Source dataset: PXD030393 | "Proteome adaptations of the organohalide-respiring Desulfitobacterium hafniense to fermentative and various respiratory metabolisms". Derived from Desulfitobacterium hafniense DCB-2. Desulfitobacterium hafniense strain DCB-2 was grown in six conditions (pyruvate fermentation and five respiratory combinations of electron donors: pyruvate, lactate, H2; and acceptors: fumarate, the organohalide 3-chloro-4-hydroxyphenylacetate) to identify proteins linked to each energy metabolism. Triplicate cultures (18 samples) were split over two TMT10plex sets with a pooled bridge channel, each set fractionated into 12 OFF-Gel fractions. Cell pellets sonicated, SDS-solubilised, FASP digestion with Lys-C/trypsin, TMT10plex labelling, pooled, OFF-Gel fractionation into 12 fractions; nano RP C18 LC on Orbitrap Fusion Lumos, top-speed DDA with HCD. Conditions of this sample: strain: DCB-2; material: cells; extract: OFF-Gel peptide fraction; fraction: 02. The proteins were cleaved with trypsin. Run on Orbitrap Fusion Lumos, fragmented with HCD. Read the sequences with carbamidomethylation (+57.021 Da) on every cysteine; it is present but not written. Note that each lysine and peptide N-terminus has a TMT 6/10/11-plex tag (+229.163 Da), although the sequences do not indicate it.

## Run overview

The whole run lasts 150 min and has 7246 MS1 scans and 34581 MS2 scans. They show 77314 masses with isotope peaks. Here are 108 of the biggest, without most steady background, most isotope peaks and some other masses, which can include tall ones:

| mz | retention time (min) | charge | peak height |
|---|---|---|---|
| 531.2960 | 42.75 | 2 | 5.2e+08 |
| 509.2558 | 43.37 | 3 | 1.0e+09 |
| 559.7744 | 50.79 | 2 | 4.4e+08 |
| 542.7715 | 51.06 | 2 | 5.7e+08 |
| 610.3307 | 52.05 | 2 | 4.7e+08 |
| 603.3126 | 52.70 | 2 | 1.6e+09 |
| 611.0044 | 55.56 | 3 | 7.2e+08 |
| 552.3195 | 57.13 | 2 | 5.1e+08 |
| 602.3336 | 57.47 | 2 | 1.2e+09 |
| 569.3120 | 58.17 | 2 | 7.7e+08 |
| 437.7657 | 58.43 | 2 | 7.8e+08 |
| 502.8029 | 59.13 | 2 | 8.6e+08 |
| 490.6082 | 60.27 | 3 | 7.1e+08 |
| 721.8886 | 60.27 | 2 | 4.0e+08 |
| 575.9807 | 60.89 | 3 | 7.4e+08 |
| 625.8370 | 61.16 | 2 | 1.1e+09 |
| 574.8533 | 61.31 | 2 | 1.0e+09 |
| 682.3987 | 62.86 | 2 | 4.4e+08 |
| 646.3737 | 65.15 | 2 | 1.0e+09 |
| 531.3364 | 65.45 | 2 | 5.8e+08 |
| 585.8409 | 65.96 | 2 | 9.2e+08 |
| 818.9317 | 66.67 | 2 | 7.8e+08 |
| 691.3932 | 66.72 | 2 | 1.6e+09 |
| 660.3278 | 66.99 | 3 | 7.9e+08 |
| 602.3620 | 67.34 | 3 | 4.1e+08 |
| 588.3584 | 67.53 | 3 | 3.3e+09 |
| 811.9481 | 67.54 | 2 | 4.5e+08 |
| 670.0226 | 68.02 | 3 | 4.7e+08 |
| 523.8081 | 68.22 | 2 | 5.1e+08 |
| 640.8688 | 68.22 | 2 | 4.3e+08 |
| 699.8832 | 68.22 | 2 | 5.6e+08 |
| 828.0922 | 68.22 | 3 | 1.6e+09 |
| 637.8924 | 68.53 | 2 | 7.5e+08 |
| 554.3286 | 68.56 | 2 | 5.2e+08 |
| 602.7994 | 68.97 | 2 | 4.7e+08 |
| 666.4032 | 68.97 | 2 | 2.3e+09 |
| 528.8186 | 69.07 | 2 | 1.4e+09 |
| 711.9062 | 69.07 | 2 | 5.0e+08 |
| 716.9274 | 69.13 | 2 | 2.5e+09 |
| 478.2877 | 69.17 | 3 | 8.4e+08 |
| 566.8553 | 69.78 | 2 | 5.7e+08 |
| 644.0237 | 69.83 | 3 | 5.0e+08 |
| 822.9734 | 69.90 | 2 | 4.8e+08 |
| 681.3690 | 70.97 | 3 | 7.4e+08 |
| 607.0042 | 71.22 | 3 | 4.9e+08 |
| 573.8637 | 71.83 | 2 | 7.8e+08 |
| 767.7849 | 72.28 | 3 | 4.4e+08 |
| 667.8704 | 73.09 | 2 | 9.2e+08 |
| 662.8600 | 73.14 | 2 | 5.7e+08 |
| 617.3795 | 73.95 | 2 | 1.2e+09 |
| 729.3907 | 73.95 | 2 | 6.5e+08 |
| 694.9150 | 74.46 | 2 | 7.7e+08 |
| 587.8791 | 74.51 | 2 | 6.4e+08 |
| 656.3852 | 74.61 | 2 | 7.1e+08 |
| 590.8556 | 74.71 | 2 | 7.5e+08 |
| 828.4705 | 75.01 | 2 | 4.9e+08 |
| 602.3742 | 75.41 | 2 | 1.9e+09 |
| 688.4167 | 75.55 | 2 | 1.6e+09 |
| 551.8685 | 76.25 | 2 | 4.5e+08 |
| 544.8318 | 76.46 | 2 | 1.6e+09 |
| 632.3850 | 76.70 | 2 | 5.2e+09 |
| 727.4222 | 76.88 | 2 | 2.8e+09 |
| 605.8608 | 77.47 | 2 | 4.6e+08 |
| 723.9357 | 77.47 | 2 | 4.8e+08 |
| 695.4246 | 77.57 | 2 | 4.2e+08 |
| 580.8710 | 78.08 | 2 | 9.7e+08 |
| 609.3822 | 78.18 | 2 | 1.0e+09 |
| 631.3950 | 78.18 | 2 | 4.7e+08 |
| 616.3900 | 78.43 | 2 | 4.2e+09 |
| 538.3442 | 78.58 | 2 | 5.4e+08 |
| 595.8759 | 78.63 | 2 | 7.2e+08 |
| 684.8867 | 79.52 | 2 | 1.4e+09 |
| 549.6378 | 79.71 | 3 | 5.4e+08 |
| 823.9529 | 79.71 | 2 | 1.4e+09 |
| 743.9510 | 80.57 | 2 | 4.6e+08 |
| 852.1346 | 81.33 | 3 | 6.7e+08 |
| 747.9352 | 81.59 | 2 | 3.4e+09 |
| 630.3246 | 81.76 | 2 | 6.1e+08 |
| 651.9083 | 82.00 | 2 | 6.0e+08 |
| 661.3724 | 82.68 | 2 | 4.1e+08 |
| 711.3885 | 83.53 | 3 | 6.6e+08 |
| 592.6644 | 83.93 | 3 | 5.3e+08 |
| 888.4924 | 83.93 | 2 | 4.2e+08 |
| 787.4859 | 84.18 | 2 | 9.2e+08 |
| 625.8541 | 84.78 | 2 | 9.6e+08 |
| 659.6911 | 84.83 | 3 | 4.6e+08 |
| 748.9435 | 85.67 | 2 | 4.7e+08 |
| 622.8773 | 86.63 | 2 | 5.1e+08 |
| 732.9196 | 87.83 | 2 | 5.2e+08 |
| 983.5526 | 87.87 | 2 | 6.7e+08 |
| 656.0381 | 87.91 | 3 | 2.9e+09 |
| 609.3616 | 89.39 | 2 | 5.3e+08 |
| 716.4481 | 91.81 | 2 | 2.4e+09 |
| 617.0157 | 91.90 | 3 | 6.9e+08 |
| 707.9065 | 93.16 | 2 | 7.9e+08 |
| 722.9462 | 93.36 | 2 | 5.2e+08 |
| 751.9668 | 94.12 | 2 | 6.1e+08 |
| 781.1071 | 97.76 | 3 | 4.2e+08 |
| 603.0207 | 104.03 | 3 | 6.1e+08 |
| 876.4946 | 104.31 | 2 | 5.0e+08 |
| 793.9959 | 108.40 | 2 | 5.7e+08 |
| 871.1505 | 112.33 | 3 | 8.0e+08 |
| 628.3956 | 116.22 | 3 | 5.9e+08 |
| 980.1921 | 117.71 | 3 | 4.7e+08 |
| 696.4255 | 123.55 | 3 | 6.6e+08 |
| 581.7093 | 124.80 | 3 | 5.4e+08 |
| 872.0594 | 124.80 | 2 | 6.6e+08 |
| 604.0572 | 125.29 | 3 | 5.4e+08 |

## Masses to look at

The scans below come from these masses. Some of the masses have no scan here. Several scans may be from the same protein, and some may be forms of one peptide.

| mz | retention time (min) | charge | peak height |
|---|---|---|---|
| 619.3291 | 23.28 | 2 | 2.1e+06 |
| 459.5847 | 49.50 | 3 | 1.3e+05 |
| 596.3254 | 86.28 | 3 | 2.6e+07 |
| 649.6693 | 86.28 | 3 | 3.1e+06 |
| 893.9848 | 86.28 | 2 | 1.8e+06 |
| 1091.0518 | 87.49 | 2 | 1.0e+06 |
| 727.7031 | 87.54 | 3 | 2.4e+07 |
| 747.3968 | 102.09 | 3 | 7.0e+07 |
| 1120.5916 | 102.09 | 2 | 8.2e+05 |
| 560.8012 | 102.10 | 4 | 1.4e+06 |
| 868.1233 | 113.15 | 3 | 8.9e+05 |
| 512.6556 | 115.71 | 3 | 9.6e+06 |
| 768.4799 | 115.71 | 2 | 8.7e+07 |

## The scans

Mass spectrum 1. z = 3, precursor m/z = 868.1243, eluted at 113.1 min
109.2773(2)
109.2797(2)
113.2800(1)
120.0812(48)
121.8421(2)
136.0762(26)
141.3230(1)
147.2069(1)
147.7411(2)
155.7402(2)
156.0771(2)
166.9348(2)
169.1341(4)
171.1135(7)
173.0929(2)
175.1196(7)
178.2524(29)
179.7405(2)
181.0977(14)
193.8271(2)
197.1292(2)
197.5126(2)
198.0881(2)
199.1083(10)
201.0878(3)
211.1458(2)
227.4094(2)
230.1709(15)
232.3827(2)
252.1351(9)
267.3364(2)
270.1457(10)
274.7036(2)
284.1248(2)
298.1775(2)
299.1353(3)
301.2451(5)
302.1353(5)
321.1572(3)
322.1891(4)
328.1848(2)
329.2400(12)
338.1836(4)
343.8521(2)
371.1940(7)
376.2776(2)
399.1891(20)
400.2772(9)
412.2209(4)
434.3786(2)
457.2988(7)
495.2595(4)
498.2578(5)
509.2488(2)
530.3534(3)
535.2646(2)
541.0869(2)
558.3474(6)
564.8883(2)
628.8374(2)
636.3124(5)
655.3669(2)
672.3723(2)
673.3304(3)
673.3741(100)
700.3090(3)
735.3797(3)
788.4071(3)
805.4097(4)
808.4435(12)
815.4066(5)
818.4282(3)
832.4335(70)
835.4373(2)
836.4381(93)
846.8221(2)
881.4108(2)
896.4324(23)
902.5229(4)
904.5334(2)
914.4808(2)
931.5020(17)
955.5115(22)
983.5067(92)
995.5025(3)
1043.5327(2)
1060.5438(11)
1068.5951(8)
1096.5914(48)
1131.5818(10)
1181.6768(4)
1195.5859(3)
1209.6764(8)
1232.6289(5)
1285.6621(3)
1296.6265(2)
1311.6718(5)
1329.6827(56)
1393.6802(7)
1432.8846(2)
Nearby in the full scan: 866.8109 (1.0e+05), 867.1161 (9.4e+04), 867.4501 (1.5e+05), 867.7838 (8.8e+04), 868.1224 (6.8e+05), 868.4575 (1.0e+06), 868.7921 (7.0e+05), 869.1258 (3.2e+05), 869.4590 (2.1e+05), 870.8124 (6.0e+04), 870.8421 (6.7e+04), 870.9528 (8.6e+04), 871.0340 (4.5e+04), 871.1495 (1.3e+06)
Fragment matches: 175.1196: y1 +R, 338.1836: y2 +Y, 700.3090: y5 +TNM[Oxidation], 896.4324: y7 +PV, 995.5025: y8 +V, 498.2578: y8^2+, 1195.5859: y10 +AE, 1296.6265: y11 +T, 1393.6802: y12 +P, 329.2400: b1 +V, 400.2772: b2 +A, 457.2988: b3 +G, 558.3474: b4 +T, 673.3741: b5 +D, 836.4381: b6 +Y, 983.5067: b7 +F, 1096.5914: b8 +L, 1209.6764: b9 +I, 321.1572: y2-NH3, 535.2646: y4-CH4SO, 636.3124: y5-CH4SO, 735.3797: y6-CH4SO, 832.4335: y7-CH4SO, 931.5020: y8-CH4SO, 1060.5438: y9-CH4SO, 1131.5818: y10-CH4SO, 1232.6289: y11-CH4SO, 1329.6827: y12-CH4SO, 655.3669: b5-H2O, 818.4282: b6-H2O, 301.2451: a1, 530.3534: a4, 808.4435: a6, 955.5115: a7, 1068.5951: a8, 1181.6768: a9, 169.1341: internal-VP-CO, 171.1135: internal-PT-CO, 173.0929: internal-TA, 181.0977: internal-PT-H2O, 197.1292: internal-VP, 199.1083: internal-PT, 201.0878: internal-AE, 211.1458: internal-IP, 252.1351: internal-PTA-H2O, 270.1457: internal-PTA, 284.1248: internal-TAE-H2O, 298.1775: internal-PVT, 302.1353: internal-TAE, 399.1891: internal-PTAE, 412.2209: internal-PVTN, 120.0812: F immonium, 136.0762: Y immonium, 230.1709: tag ion
Sequences that fit:
1. VAGTDYFLIPTAEVPVTNM[Oxidation]YR (99%)
Source protein: Serine--tRNA ligase (serS, B8FXX3)

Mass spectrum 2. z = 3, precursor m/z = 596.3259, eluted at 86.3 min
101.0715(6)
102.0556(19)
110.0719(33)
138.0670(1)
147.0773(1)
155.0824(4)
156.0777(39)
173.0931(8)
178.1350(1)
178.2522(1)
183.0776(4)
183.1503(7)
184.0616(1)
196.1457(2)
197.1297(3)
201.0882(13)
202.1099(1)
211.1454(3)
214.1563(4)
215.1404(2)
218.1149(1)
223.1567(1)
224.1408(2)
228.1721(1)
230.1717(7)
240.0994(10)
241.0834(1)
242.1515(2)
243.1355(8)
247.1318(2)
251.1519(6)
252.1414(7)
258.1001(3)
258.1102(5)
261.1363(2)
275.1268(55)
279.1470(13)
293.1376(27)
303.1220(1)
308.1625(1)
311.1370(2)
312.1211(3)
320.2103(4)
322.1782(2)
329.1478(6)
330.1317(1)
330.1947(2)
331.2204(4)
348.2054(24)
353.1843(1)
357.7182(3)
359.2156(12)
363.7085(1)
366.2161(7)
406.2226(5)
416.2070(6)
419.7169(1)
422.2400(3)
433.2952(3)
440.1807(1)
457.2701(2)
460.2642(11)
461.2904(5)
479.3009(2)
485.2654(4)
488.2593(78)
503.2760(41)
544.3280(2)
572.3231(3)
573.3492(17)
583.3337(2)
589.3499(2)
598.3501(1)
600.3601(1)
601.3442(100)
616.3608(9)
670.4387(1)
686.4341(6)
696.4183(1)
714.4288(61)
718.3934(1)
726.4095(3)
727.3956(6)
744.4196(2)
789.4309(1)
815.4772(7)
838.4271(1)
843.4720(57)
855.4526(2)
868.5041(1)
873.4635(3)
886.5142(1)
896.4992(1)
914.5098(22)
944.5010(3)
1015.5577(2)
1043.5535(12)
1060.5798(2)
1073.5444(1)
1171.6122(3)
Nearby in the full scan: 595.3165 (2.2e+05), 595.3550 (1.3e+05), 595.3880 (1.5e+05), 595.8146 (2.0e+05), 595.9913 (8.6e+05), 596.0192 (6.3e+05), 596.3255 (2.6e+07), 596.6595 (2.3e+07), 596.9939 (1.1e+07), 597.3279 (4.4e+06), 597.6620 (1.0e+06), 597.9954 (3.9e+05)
Fragment matches: 156.0777: y1 +H, 293.1376: y2 +H, 406.2226: y3 +I, 503.2760: y4 +P, 252.1414: y4^2+, 616.3608: y5 +L, 744.4196: y6 +Q, 873.4635: y7 +E, 944.5010: y8 +A, 1073.5444: y9 +E, 359.2156: b1 +E, 488.2593: b2 +E, 601.3442: b3 +I, 714.4288: b4 +L, 843.4720: b5 +E, 914.5098: b6 +A, 1043.5535: b7 +E, 1171.6122: b8 +Q, 138.0670: y1-H2O, 275.1268: y2-H2O, 485.2654: y4-H2O, 727.3956: y6-NH3, 855.4526: y7-H2O, 583.3337: b3-H2O, 696.4183: b4-H2O, 896.4992: b6-H2O, 331.2204: a1, 460.2642: a2, 573.3492: a3, 686.4341: a4, 815.4772: a5, 886.5142: a6, 1015.5577: a7, 173.0931: internal-EA-CO, 183.0776: internal-EA-H2O, 183.1503: internal-LP-CO, 201.0882: internal-EA, 211.1454: internal-LP, 214.1563: internal-QL-CO, 215.1404: internal-EI-CO, 223.1567: internal-IH-CO, 240.0994: internal-EQ-H2O, 242.1515: internal-QL, 243.1355: internal-EI, 251.1519: internal-IH, 258.1102: internal-EQ, 311.1370: internal-AEQ-H2O, 312.1211: internal-EAE-H2O, 329.1478: internal-AEQ, 330.1317: internal-EAE, 348.2054: internal-PIH, 461.2904: internal-LPIH, 101.0715: Q immonium, 102.0556: E immonium, 110.0719: H immonium, 230.1717: tag ion
Sequences that fit:
1. EEILEAEQLPIHH (99%)
Source protein: Serine--tRNA ligase (serS, B8FXX3)

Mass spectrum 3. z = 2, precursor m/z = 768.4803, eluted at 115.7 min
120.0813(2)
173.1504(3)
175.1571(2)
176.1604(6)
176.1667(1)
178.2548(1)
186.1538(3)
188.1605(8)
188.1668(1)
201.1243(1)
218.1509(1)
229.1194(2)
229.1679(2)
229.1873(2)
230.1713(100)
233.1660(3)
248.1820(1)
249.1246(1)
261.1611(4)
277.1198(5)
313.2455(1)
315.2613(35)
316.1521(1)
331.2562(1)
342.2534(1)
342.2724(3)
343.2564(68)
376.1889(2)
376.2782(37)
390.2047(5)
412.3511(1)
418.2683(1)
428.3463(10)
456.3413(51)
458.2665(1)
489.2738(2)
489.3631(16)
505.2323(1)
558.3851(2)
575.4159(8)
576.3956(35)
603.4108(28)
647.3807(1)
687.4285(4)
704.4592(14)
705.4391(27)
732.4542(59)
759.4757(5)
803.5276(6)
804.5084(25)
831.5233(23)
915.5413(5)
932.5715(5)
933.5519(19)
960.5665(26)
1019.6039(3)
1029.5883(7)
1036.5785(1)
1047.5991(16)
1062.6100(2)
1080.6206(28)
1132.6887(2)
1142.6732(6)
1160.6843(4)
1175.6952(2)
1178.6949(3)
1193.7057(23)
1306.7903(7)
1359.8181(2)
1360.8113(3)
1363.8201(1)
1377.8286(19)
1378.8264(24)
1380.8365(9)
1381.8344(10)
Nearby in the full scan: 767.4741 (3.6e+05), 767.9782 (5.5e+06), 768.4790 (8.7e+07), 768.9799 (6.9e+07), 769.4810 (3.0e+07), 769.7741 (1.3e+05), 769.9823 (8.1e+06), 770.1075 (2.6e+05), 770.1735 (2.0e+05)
Fragment matches: 376.2782: y1 +K, 489.3631: y2 +L, 576.3956: y3 +S, 705.4391: y4 +E, 804.5084: y5 +V, 933.5519: y6 +E, 1080.6206: y7 +F, 1193.7057: y8 +L, 343.2564: b1 +L, 456.3413: b2 +L, 603.4108: b3 +F, 732.4542: b4 +E, 831.5233: b5 +V, 960.5665: b6 +E, 1047.5991: b7 +S, 1160.6843: b8 +L, 558.3851: y3-H2O, 687.4285: y4-H2O, 915.5413: y6-H2O, 1062.6100: y7-H2O, 1175.6952: y8-H2O, 1029.5883: b7-H2O, 1142.6732: b8-H2O, 315.2613: a1, 428.3463: a2, 575.4159: a3, 704.4592: a4, 803.5276: a5, 932.5715: a6, 1019.6039: a7, 1132.6887: a8, 759.4757: prec-H2O^2+, 201.1243: internal-SL, 229.1194: internal-EV, 233.1660: internal-LF-CO, 249.1246: internal-FE-CO, 261.1611: internal-LF, 277.1198: internal-FE, 316.1521: internal-VES, 376.1889: internal-FEV, 390.2047: internal-LFE, 489.2738: internal-LFEV, 505.2323: internal-FEVE, 120.0813: F immonium, 230.1713: tag ion
Sequences that fit:
1. LLFEVESLK (99%)
Source protein: Serine--tRNA ligase (serS, B8FXX3)

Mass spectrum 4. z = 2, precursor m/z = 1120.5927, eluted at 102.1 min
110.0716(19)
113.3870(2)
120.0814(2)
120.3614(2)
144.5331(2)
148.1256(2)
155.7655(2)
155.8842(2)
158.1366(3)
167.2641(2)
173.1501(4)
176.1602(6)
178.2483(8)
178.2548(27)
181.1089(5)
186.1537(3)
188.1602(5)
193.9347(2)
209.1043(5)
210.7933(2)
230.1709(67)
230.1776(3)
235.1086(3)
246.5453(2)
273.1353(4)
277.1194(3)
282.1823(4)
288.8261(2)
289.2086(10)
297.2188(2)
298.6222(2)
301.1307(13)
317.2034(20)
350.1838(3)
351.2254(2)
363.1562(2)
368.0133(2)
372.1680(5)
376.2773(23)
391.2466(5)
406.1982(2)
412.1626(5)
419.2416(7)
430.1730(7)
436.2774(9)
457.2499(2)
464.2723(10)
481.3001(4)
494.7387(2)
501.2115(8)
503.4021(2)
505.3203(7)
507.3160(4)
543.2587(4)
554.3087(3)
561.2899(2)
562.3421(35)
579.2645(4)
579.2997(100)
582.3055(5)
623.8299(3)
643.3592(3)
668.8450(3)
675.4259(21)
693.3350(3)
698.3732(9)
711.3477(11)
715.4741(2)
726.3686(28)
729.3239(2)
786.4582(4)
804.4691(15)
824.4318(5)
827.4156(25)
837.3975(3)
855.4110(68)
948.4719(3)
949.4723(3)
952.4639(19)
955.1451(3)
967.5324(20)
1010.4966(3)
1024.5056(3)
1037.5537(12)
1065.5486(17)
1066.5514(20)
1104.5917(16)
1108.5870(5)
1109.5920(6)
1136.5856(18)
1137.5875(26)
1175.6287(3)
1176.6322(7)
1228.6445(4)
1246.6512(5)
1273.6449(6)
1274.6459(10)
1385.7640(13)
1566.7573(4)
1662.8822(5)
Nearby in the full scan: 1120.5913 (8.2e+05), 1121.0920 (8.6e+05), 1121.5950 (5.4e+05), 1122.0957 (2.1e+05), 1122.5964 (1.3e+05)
Fragment matches: 376.2773: y1 +K, 505.3203: y2 +E, 562.3421: y3 +G, 675.4259: y4 +I, 804.4691: y5 +E, 967.5324: y6 +Y, 1104.5917: y7 +H, 1175.6287: y8 +A, 1385.7640: y10 +PL, 317.2034: b1 +S, 464.2723: b2 +F, 579.2997: b3 +D, 726.3686: b4 +F, 855.4110: b5 +E, 952.4639: b6 +P, 1065.5486: b7 +L, 1136.5856: b8 +A, 1273.6449: b9 +H, 786.4582: y5-H2O, 561.2899: b3-H2O, 837.3975: b5-H2O, 289.2086: a1, 436.2774: a2, 698.3732: a4, 827.4156: a5, 1037.5537: a7, 1108.5870: a8, 181.1089: internal-AH-CO, 209.1043: internal-AH, 273.1353: internal-HY-CO, 277.1194: internal-FE, 282.1823: internal-PLA, 301.1307: internal-HY, 372.1680: internal-AHY, 406.1982: internal-YEI, 412.1626: internal-HYE-H2O, 419.2416: internal-PLAH, 430.1730: internal-HYE, 501.2115: internal-AHYE, 543.2587: internal-HYEI, 582.3055: internal-PLAHY, 711.3477: internal-PLAHYE, 110.0716: H immonium, 120.0814: F immonium, 230.1709: tag ion, 1066.5514: b7 isotope, 1109.5920: a8 isotope
Sequences that fit:
1. SFDFEPLAHYEIGEK (99%)
Source protein: Serine--tRNA ligase (serS, B8FXX3)

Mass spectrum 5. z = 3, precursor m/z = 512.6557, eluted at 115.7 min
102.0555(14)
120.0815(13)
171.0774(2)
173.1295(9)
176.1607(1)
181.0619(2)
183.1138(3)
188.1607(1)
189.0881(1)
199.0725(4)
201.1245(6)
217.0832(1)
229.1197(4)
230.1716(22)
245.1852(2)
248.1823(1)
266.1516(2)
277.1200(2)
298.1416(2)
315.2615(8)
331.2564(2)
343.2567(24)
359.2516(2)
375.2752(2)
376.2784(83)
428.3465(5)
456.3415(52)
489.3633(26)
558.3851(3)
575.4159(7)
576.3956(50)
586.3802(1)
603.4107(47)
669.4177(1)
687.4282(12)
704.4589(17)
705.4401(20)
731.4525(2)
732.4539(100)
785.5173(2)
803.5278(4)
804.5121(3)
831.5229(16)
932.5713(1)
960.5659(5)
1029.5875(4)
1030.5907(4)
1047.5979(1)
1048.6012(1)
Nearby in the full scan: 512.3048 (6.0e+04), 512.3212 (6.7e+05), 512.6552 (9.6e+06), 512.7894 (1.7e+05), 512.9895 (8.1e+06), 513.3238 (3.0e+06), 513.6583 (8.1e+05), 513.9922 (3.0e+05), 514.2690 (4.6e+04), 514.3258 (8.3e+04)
Same neutral mass as scan 3, at another charge and at about the same time. Shared peaks include that scan's b5, b6, b7, y1, y2, y3, y4 and y5.
Fragment matches: 376.2784: y1 +K, 489.3633: y2 +L, 245.1852: y2^2+, 576.3956: y3 +S, 705.4401: y4 +E, 804.5121: y5 +V, 343.2567: b1 +L, 456.3415: b2 +L, 603.4107: b3 +F, 732.4539: b4 +E, 831.5229: b5 +V, 960.5659: b6 +E, 1047.5979: b7 +S, 359.2516: y1-NH3, 558.3851: y3-H2O, 687.4282: y4-H2O, 1029.5875: b7-H2O, 315.2615: a1, 428.3465: a2, 575.4159: a3, 704.4589: a4, 803.5278: a5, 932.5713: a6, 173.1295: internal-SL-CO, 183.1138: internal-SL-H2O, 189.0881: internal-ES-CO, 199.0725: internal-ES-H2O, 201.1245: internal-SL, 217.0832: internal-ES, 229.1197: internal-EV, 277.1200: internal-FE, 102.0555: E immonium, 120.0815: F immonium, 230.1716: tag ion, 1030.5907: b7-H2O isotope, 1048.6012: b7 isotope
Sequences that fit:
1. LLFEVESLK (99%)
Source protein: Serine--tRNA ligase (serS, B8FXX3)

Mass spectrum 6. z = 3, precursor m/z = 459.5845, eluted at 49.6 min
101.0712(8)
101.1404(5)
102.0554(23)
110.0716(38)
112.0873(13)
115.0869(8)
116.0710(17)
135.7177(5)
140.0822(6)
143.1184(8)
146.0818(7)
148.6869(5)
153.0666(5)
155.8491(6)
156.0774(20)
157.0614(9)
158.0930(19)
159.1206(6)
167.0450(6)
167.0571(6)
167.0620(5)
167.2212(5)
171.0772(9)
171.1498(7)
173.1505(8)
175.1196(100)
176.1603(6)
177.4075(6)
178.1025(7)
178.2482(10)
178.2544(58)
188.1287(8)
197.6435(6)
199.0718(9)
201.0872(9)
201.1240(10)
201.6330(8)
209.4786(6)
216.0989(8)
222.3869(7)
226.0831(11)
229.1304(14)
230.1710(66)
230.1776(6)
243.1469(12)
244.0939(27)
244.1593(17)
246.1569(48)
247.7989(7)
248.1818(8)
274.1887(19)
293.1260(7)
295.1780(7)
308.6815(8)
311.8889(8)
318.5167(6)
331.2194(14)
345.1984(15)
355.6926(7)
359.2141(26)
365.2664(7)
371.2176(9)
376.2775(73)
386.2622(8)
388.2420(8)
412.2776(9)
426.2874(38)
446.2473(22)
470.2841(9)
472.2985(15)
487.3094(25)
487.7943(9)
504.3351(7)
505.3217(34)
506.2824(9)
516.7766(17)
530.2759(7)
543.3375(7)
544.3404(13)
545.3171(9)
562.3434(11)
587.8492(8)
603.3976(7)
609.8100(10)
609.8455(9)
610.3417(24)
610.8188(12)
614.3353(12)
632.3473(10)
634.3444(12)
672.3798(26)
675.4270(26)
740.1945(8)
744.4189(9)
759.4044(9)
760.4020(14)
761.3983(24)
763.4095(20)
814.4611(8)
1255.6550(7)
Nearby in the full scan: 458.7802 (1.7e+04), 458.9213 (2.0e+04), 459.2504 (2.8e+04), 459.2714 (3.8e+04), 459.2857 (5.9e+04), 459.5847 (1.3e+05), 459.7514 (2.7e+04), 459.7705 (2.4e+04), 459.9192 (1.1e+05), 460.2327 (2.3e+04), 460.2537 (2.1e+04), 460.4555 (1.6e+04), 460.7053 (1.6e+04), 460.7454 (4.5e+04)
Fragment matches: 175.1196: y1 +R, 331.2194: y2 +R, 388.2420: y3 +G, 487.3094: y4 +V, 244.1593: y4^2+, 308.6815: y5^2+ +E, 516.7766: y9^2+, 345.1984: b1 +N[Deamidated], 446.2473: b2 +T, 545.3171: b3 +V, 632.3473: b4 +S, 761.3983: b5 +E, 158.0930: y1-NH3, 371.2176: y3-NH3, 470.2841: y4-NH3, 614.3353: b4-H2O, 102.0554: E immonium, 112.0873: R-NH3 immonium, 230.1710: tag ion
Sequences that fit:
1. N[Deamidated]TVSEEVGRR (99%)
Source protein: Serine--tRNA ligase (serS, B8FXX3)

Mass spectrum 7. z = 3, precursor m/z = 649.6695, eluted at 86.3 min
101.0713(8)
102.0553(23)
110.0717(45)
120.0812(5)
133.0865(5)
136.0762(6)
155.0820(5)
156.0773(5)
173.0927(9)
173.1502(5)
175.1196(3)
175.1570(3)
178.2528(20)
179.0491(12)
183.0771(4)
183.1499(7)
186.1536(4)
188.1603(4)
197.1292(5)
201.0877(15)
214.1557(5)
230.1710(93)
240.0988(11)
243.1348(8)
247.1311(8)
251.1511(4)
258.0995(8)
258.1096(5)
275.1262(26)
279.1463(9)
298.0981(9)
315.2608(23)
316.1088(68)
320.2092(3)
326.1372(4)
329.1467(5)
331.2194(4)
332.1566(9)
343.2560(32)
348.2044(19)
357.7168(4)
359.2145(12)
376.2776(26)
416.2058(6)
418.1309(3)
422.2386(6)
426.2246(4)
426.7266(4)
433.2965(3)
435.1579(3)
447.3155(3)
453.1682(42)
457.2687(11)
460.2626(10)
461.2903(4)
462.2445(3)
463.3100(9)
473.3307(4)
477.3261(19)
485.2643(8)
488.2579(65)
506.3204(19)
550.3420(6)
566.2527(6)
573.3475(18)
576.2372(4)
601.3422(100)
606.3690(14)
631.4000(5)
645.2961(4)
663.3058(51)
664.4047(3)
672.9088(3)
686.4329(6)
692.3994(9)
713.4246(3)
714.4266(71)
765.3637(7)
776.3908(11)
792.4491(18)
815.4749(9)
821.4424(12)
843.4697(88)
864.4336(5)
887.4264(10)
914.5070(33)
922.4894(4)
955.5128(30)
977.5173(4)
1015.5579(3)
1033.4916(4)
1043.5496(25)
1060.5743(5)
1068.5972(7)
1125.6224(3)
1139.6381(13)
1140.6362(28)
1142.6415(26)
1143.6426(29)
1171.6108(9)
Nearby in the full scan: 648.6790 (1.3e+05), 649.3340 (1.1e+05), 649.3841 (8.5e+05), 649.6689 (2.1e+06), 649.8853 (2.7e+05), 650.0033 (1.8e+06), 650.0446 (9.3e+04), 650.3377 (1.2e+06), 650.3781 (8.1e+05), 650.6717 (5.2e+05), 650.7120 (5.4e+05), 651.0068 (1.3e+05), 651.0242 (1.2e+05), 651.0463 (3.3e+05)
Relative to scan 2, the neutral mass is about 160.03 Da heavier. The two peak together, so the shorter may have broken off the longer in the ion source. The peaks in common include that scan's b1, b2, b3, b4, b5, b6, b7 and b8. Moved by the same mass, divided by the ion's charge: scan 2's y1 to 316.1088 (y2 here), y2 to 453.1682 (y3 here), y3 to 566.2527 (y4 here), y4 to 663.3058 (y5 here), y4^2+ to 332.1566 (y5^2+ here).
Fragment matches: 179.0491: y1 +C, 316.1088: y2 +H, 453.1682: y3 +H, 566.2527: y4 +I, 663.3058: y5 +P, 332.1566: y5^2+, 776.3908: y6 +L, 1033.4916: y8 +EQ, 359.2145: b1 +E, 488.2579: b2 +E, 601.3422: b3 +I, 714.4266: b4 +L, 843.4697: b5 +E, 914.5070: b6 +A, 1043.5496: b7 +E, 1171.6108: b8 +Q, 298.0981: y2-H2O, 435.1579: y3-H2O, 887.4264: y7-NH3, 331.2194: a1, 460.2626: a2, 573.3475: a3, 686.4329: a4, 815.4749: a5, 1015.5579: a7, 173.0927: internal-EA-CO, 183.0771: internal-EA-H2O, 201.0877: internal-EA, 240.0988: internal-EQ-H2O, 243.1348: internal-EI, 247.1311: internal-HH-CO, 251.1511: internal-IH, 258.1096: internal-EQ, 275.1262: internal-HH, 329.1467: internal-AEQ, 348.2044: internal-PIH, 461.2903: internal-LPIH, 485.2643: internal-EILE, 101.0713: Q immonium, 102.0553: E immonium, 110.0717: H immonium, 230.1710: tag ion
Sequences that fit:
1. EEILEAEQLPIHHC (99%)
Source protein: Serine--tRNA ligase (serS, B8FXX3)

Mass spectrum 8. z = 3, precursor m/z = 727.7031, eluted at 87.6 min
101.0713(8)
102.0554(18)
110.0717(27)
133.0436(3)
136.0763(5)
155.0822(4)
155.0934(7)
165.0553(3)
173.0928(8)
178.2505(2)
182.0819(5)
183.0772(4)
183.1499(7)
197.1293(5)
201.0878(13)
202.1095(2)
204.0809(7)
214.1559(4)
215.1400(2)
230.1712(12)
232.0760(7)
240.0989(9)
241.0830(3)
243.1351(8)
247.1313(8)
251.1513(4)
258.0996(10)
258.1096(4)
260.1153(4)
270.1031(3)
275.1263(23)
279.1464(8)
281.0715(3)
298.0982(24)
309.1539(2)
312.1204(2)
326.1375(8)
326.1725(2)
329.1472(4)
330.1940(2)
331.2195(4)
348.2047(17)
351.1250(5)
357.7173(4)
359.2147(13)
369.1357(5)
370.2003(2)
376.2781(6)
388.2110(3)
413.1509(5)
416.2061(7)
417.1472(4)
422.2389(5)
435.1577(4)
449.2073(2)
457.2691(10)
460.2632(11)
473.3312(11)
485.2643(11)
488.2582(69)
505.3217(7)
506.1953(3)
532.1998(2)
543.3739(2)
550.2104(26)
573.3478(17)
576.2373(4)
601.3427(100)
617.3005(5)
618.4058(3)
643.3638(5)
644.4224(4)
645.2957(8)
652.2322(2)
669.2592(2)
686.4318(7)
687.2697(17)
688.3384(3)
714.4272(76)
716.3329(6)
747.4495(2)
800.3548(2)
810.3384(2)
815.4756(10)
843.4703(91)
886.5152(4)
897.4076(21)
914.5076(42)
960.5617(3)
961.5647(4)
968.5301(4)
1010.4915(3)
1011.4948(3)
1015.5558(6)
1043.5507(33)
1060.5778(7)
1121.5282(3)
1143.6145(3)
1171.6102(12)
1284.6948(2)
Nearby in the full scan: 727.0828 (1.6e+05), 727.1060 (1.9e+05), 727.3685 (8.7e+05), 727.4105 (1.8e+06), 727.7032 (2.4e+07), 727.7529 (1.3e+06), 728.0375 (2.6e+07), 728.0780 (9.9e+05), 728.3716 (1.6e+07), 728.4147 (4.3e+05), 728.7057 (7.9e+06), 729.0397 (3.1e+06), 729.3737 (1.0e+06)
Against scan 7, the neutral mass is about 234.10 Da heavier. The peaks in common include that scan's b1, b2, b3, b4, b5, b6, b7 and b8. Moved by the same mass: scan 7's y1 to 413.1509 (y3 here), y2 to 550.2104 (y4 here), y3 to 687.2697 (y5 here), y4 to 800.3548 (y6 here), y5 to 897.4076 (y7 here).
Fragment matches: 182.0819: y1 +Y, 413.1509: y3 +CA, 550.2104: y4 +H, 687.2697: y5 +H, 800.3548: y6 +I, 897.4076: y7 +P, 449.2073: y7^2+, 1010.4915: y8 +L, 359.2147: b1 +E, 488.2582: b2 +E, 601.3427: b3 +I, 714.4272: b4 +L, 843.4703: b5 +E, 914.5076: b6 +A, 1043.5507: b7 +E, 1171.6102: b8 +Q, 1284.6948: b9 +L, 532.1998: y4-H2O, 1121.5282: y9-NH3, 331.2195: a1, 460.2632: a2, 573.3478: a3, 686.4318: a4, 815.4756: a5, 886.5152: a6, 1015.5558: a7, 1143.6145: a8, 173.0928: internal-EA-CO, 183.0772: internal-EA-H2O, 201.0878: internal-EA, 204.0809: internal-CA-CO, 215.1400: internal-EI-CO, 232.0760: internal-CA, 240.0989: internal-EQ-H2O, 243.1351: internal-EI, 247.1313: internal-HH-CO, 251.1513: internal-IH, 258.1096: internal-EQ, 270.1031: internal-HC-CO, 275.1263: internal-HH, 298.0982: internal-HC, 329.1472: internal-AEQ, 348.2047: internal-PIH, 369.1357: internal-HCA, 388.2110: internal-IHH, 435.1577: internal-HHC, 485.2643: internal-EILE, 506.1953: internal-HHCA, 645.2957: internal-PIHHC, 716.3329: internal-PIHHCA, 101.0713: Q immonium, 102.0554: E immonium, 110.0717: H immonium, 133.0436: C(cam) immonium, 136.0763: Y immonium, 230.1712: tag ion, 1011.4948: y8 isotope
Sequences that fit:
1. EEILEAEQLPIHHCAY (99%)
Source protein: Serine--tRNA ligase (serS, B8FXX3)

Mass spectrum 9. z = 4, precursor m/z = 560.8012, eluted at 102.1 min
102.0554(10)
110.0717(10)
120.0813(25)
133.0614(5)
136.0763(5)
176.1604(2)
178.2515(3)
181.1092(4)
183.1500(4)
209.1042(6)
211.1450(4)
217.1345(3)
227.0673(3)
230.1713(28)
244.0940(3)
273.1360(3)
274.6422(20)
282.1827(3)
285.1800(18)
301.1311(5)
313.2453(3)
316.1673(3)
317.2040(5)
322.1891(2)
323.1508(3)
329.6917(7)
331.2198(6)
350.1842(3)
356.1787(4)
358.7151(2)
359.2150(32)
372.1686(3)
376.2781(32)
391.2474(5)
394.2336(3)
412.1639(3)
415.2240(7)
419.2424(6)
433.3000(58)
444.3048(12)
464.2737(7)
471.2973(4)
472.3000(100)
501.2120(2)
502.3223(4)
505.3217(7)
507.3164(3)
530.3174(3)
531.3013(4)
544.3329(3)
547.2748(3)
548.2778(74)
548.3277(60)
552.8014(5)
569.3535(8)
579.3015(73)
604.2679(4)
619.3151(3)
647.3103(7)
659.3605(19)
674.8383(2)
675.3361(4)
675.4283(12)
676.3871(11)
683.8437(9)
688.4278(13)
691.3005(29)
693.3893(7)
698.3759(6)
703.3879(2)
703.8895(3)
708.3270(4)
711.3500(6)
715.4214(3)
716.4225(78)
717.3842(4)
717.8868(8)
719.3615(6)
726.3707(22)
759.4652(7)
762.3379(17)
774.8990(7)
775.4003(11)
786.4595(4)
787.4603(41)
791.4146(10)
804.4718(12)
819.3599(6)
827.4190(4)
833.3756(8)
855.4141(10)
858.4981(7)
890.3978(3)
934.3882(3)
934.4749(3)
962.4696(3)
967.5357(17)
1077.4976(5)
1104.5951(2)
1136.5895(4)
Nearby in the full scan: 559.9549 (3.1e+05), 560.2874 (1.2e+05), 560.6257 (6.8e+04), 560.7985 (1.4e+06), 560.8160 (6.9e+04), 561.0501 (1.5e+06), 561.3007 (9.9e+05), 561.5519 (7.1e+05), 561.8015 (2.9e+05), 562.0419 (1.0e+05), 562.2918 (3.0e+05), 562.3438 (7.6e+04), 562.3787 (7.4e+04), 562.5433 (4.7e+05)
The same neutral mass as scan 4, in a different charge state and at about the same time. Shared peaks include that scan's b5, b8, y1, y2, y4, y5, y6 and y7.
Fragment matches: 376.2781: y1 +K, 505.3217: y2 +E, 675.4283: y4 +IG, 804.4718: y5 +E, 967.5357: y6 +Y, 1104.5951: y7 +H, 552.8014: y7^2+, 693.3893: y10^2+ +PLA, 317.2040: b1 +S, 464.2737: b2 +F, 579.3015: b3 +D, 726.3707: b4 +F, 855.4141: b5 +E, 1136.5895: b8 +PLA, 544.3329: y3-H2O, 786.4595: y5-H2O, 698.3759: a4, 827.4190: a5, 282.1827: internal-PLA, 322.1891: internal-LAH, 372.1686: internal-AHY, 419.2424: internal-PLAH, 501.2120: internal-AHYE, 711.3500: internal-PLAHYE, 102.0554: E immonium, 110.0717: H immonium, 120.0813: F immonium, 136.0763: Y immonium, 230.1713: tag ion
Sequences that fit:
1. SFDFEPLAHYEIGEK (99%)
Source protein: Serine--tRNA ligase (serS, B8FXX3)

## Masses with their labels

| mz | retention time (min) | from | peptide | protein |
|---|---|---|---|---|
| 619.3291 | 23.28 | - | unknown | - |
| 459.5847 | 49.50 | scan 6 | N[Deamidated]TVSEEVGRR | serS |
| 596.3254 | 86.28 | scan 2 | EEILEAEQLPIHH | serS |
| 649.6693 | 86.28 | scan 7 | EEILEAEQLPIHHC | serS |
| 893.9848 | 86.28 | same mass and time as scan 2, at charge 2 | EEILEAEQLPIHH | serS |
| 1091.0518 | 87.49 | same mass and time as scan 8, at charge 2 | EEILEAEQLPIHHCAY | serS |
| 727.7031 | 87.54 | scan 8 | EEILEAEQLPIHHCAY | serS |
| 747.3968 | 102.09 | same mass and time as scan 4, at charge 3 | SFDFEPLAHYEIGEK | serS |
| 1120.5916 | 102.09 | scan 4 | SFDFEPLAHYEIGEK | serS |
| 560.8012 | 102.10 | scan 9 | SFDFEPLAHYEIGEK | serS |
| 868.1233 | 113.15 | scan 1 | VAGTDYFLIPTAEVPVTNM[Oxidation]YR | serS |
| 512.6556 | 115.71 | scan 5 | LLFEVESLK | serS |
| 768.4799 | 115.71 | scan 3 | LLFEVESLK | serS |

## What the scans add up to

- Scans 1, 2, 3, 4, 5, 6, 7, 8 and 9: 7 peptides of Serine--tRNA ligase (serS, B8FXX3). These scans cover residues 40-48, 52-61, 131-145 and 219-255 of its 421 residues.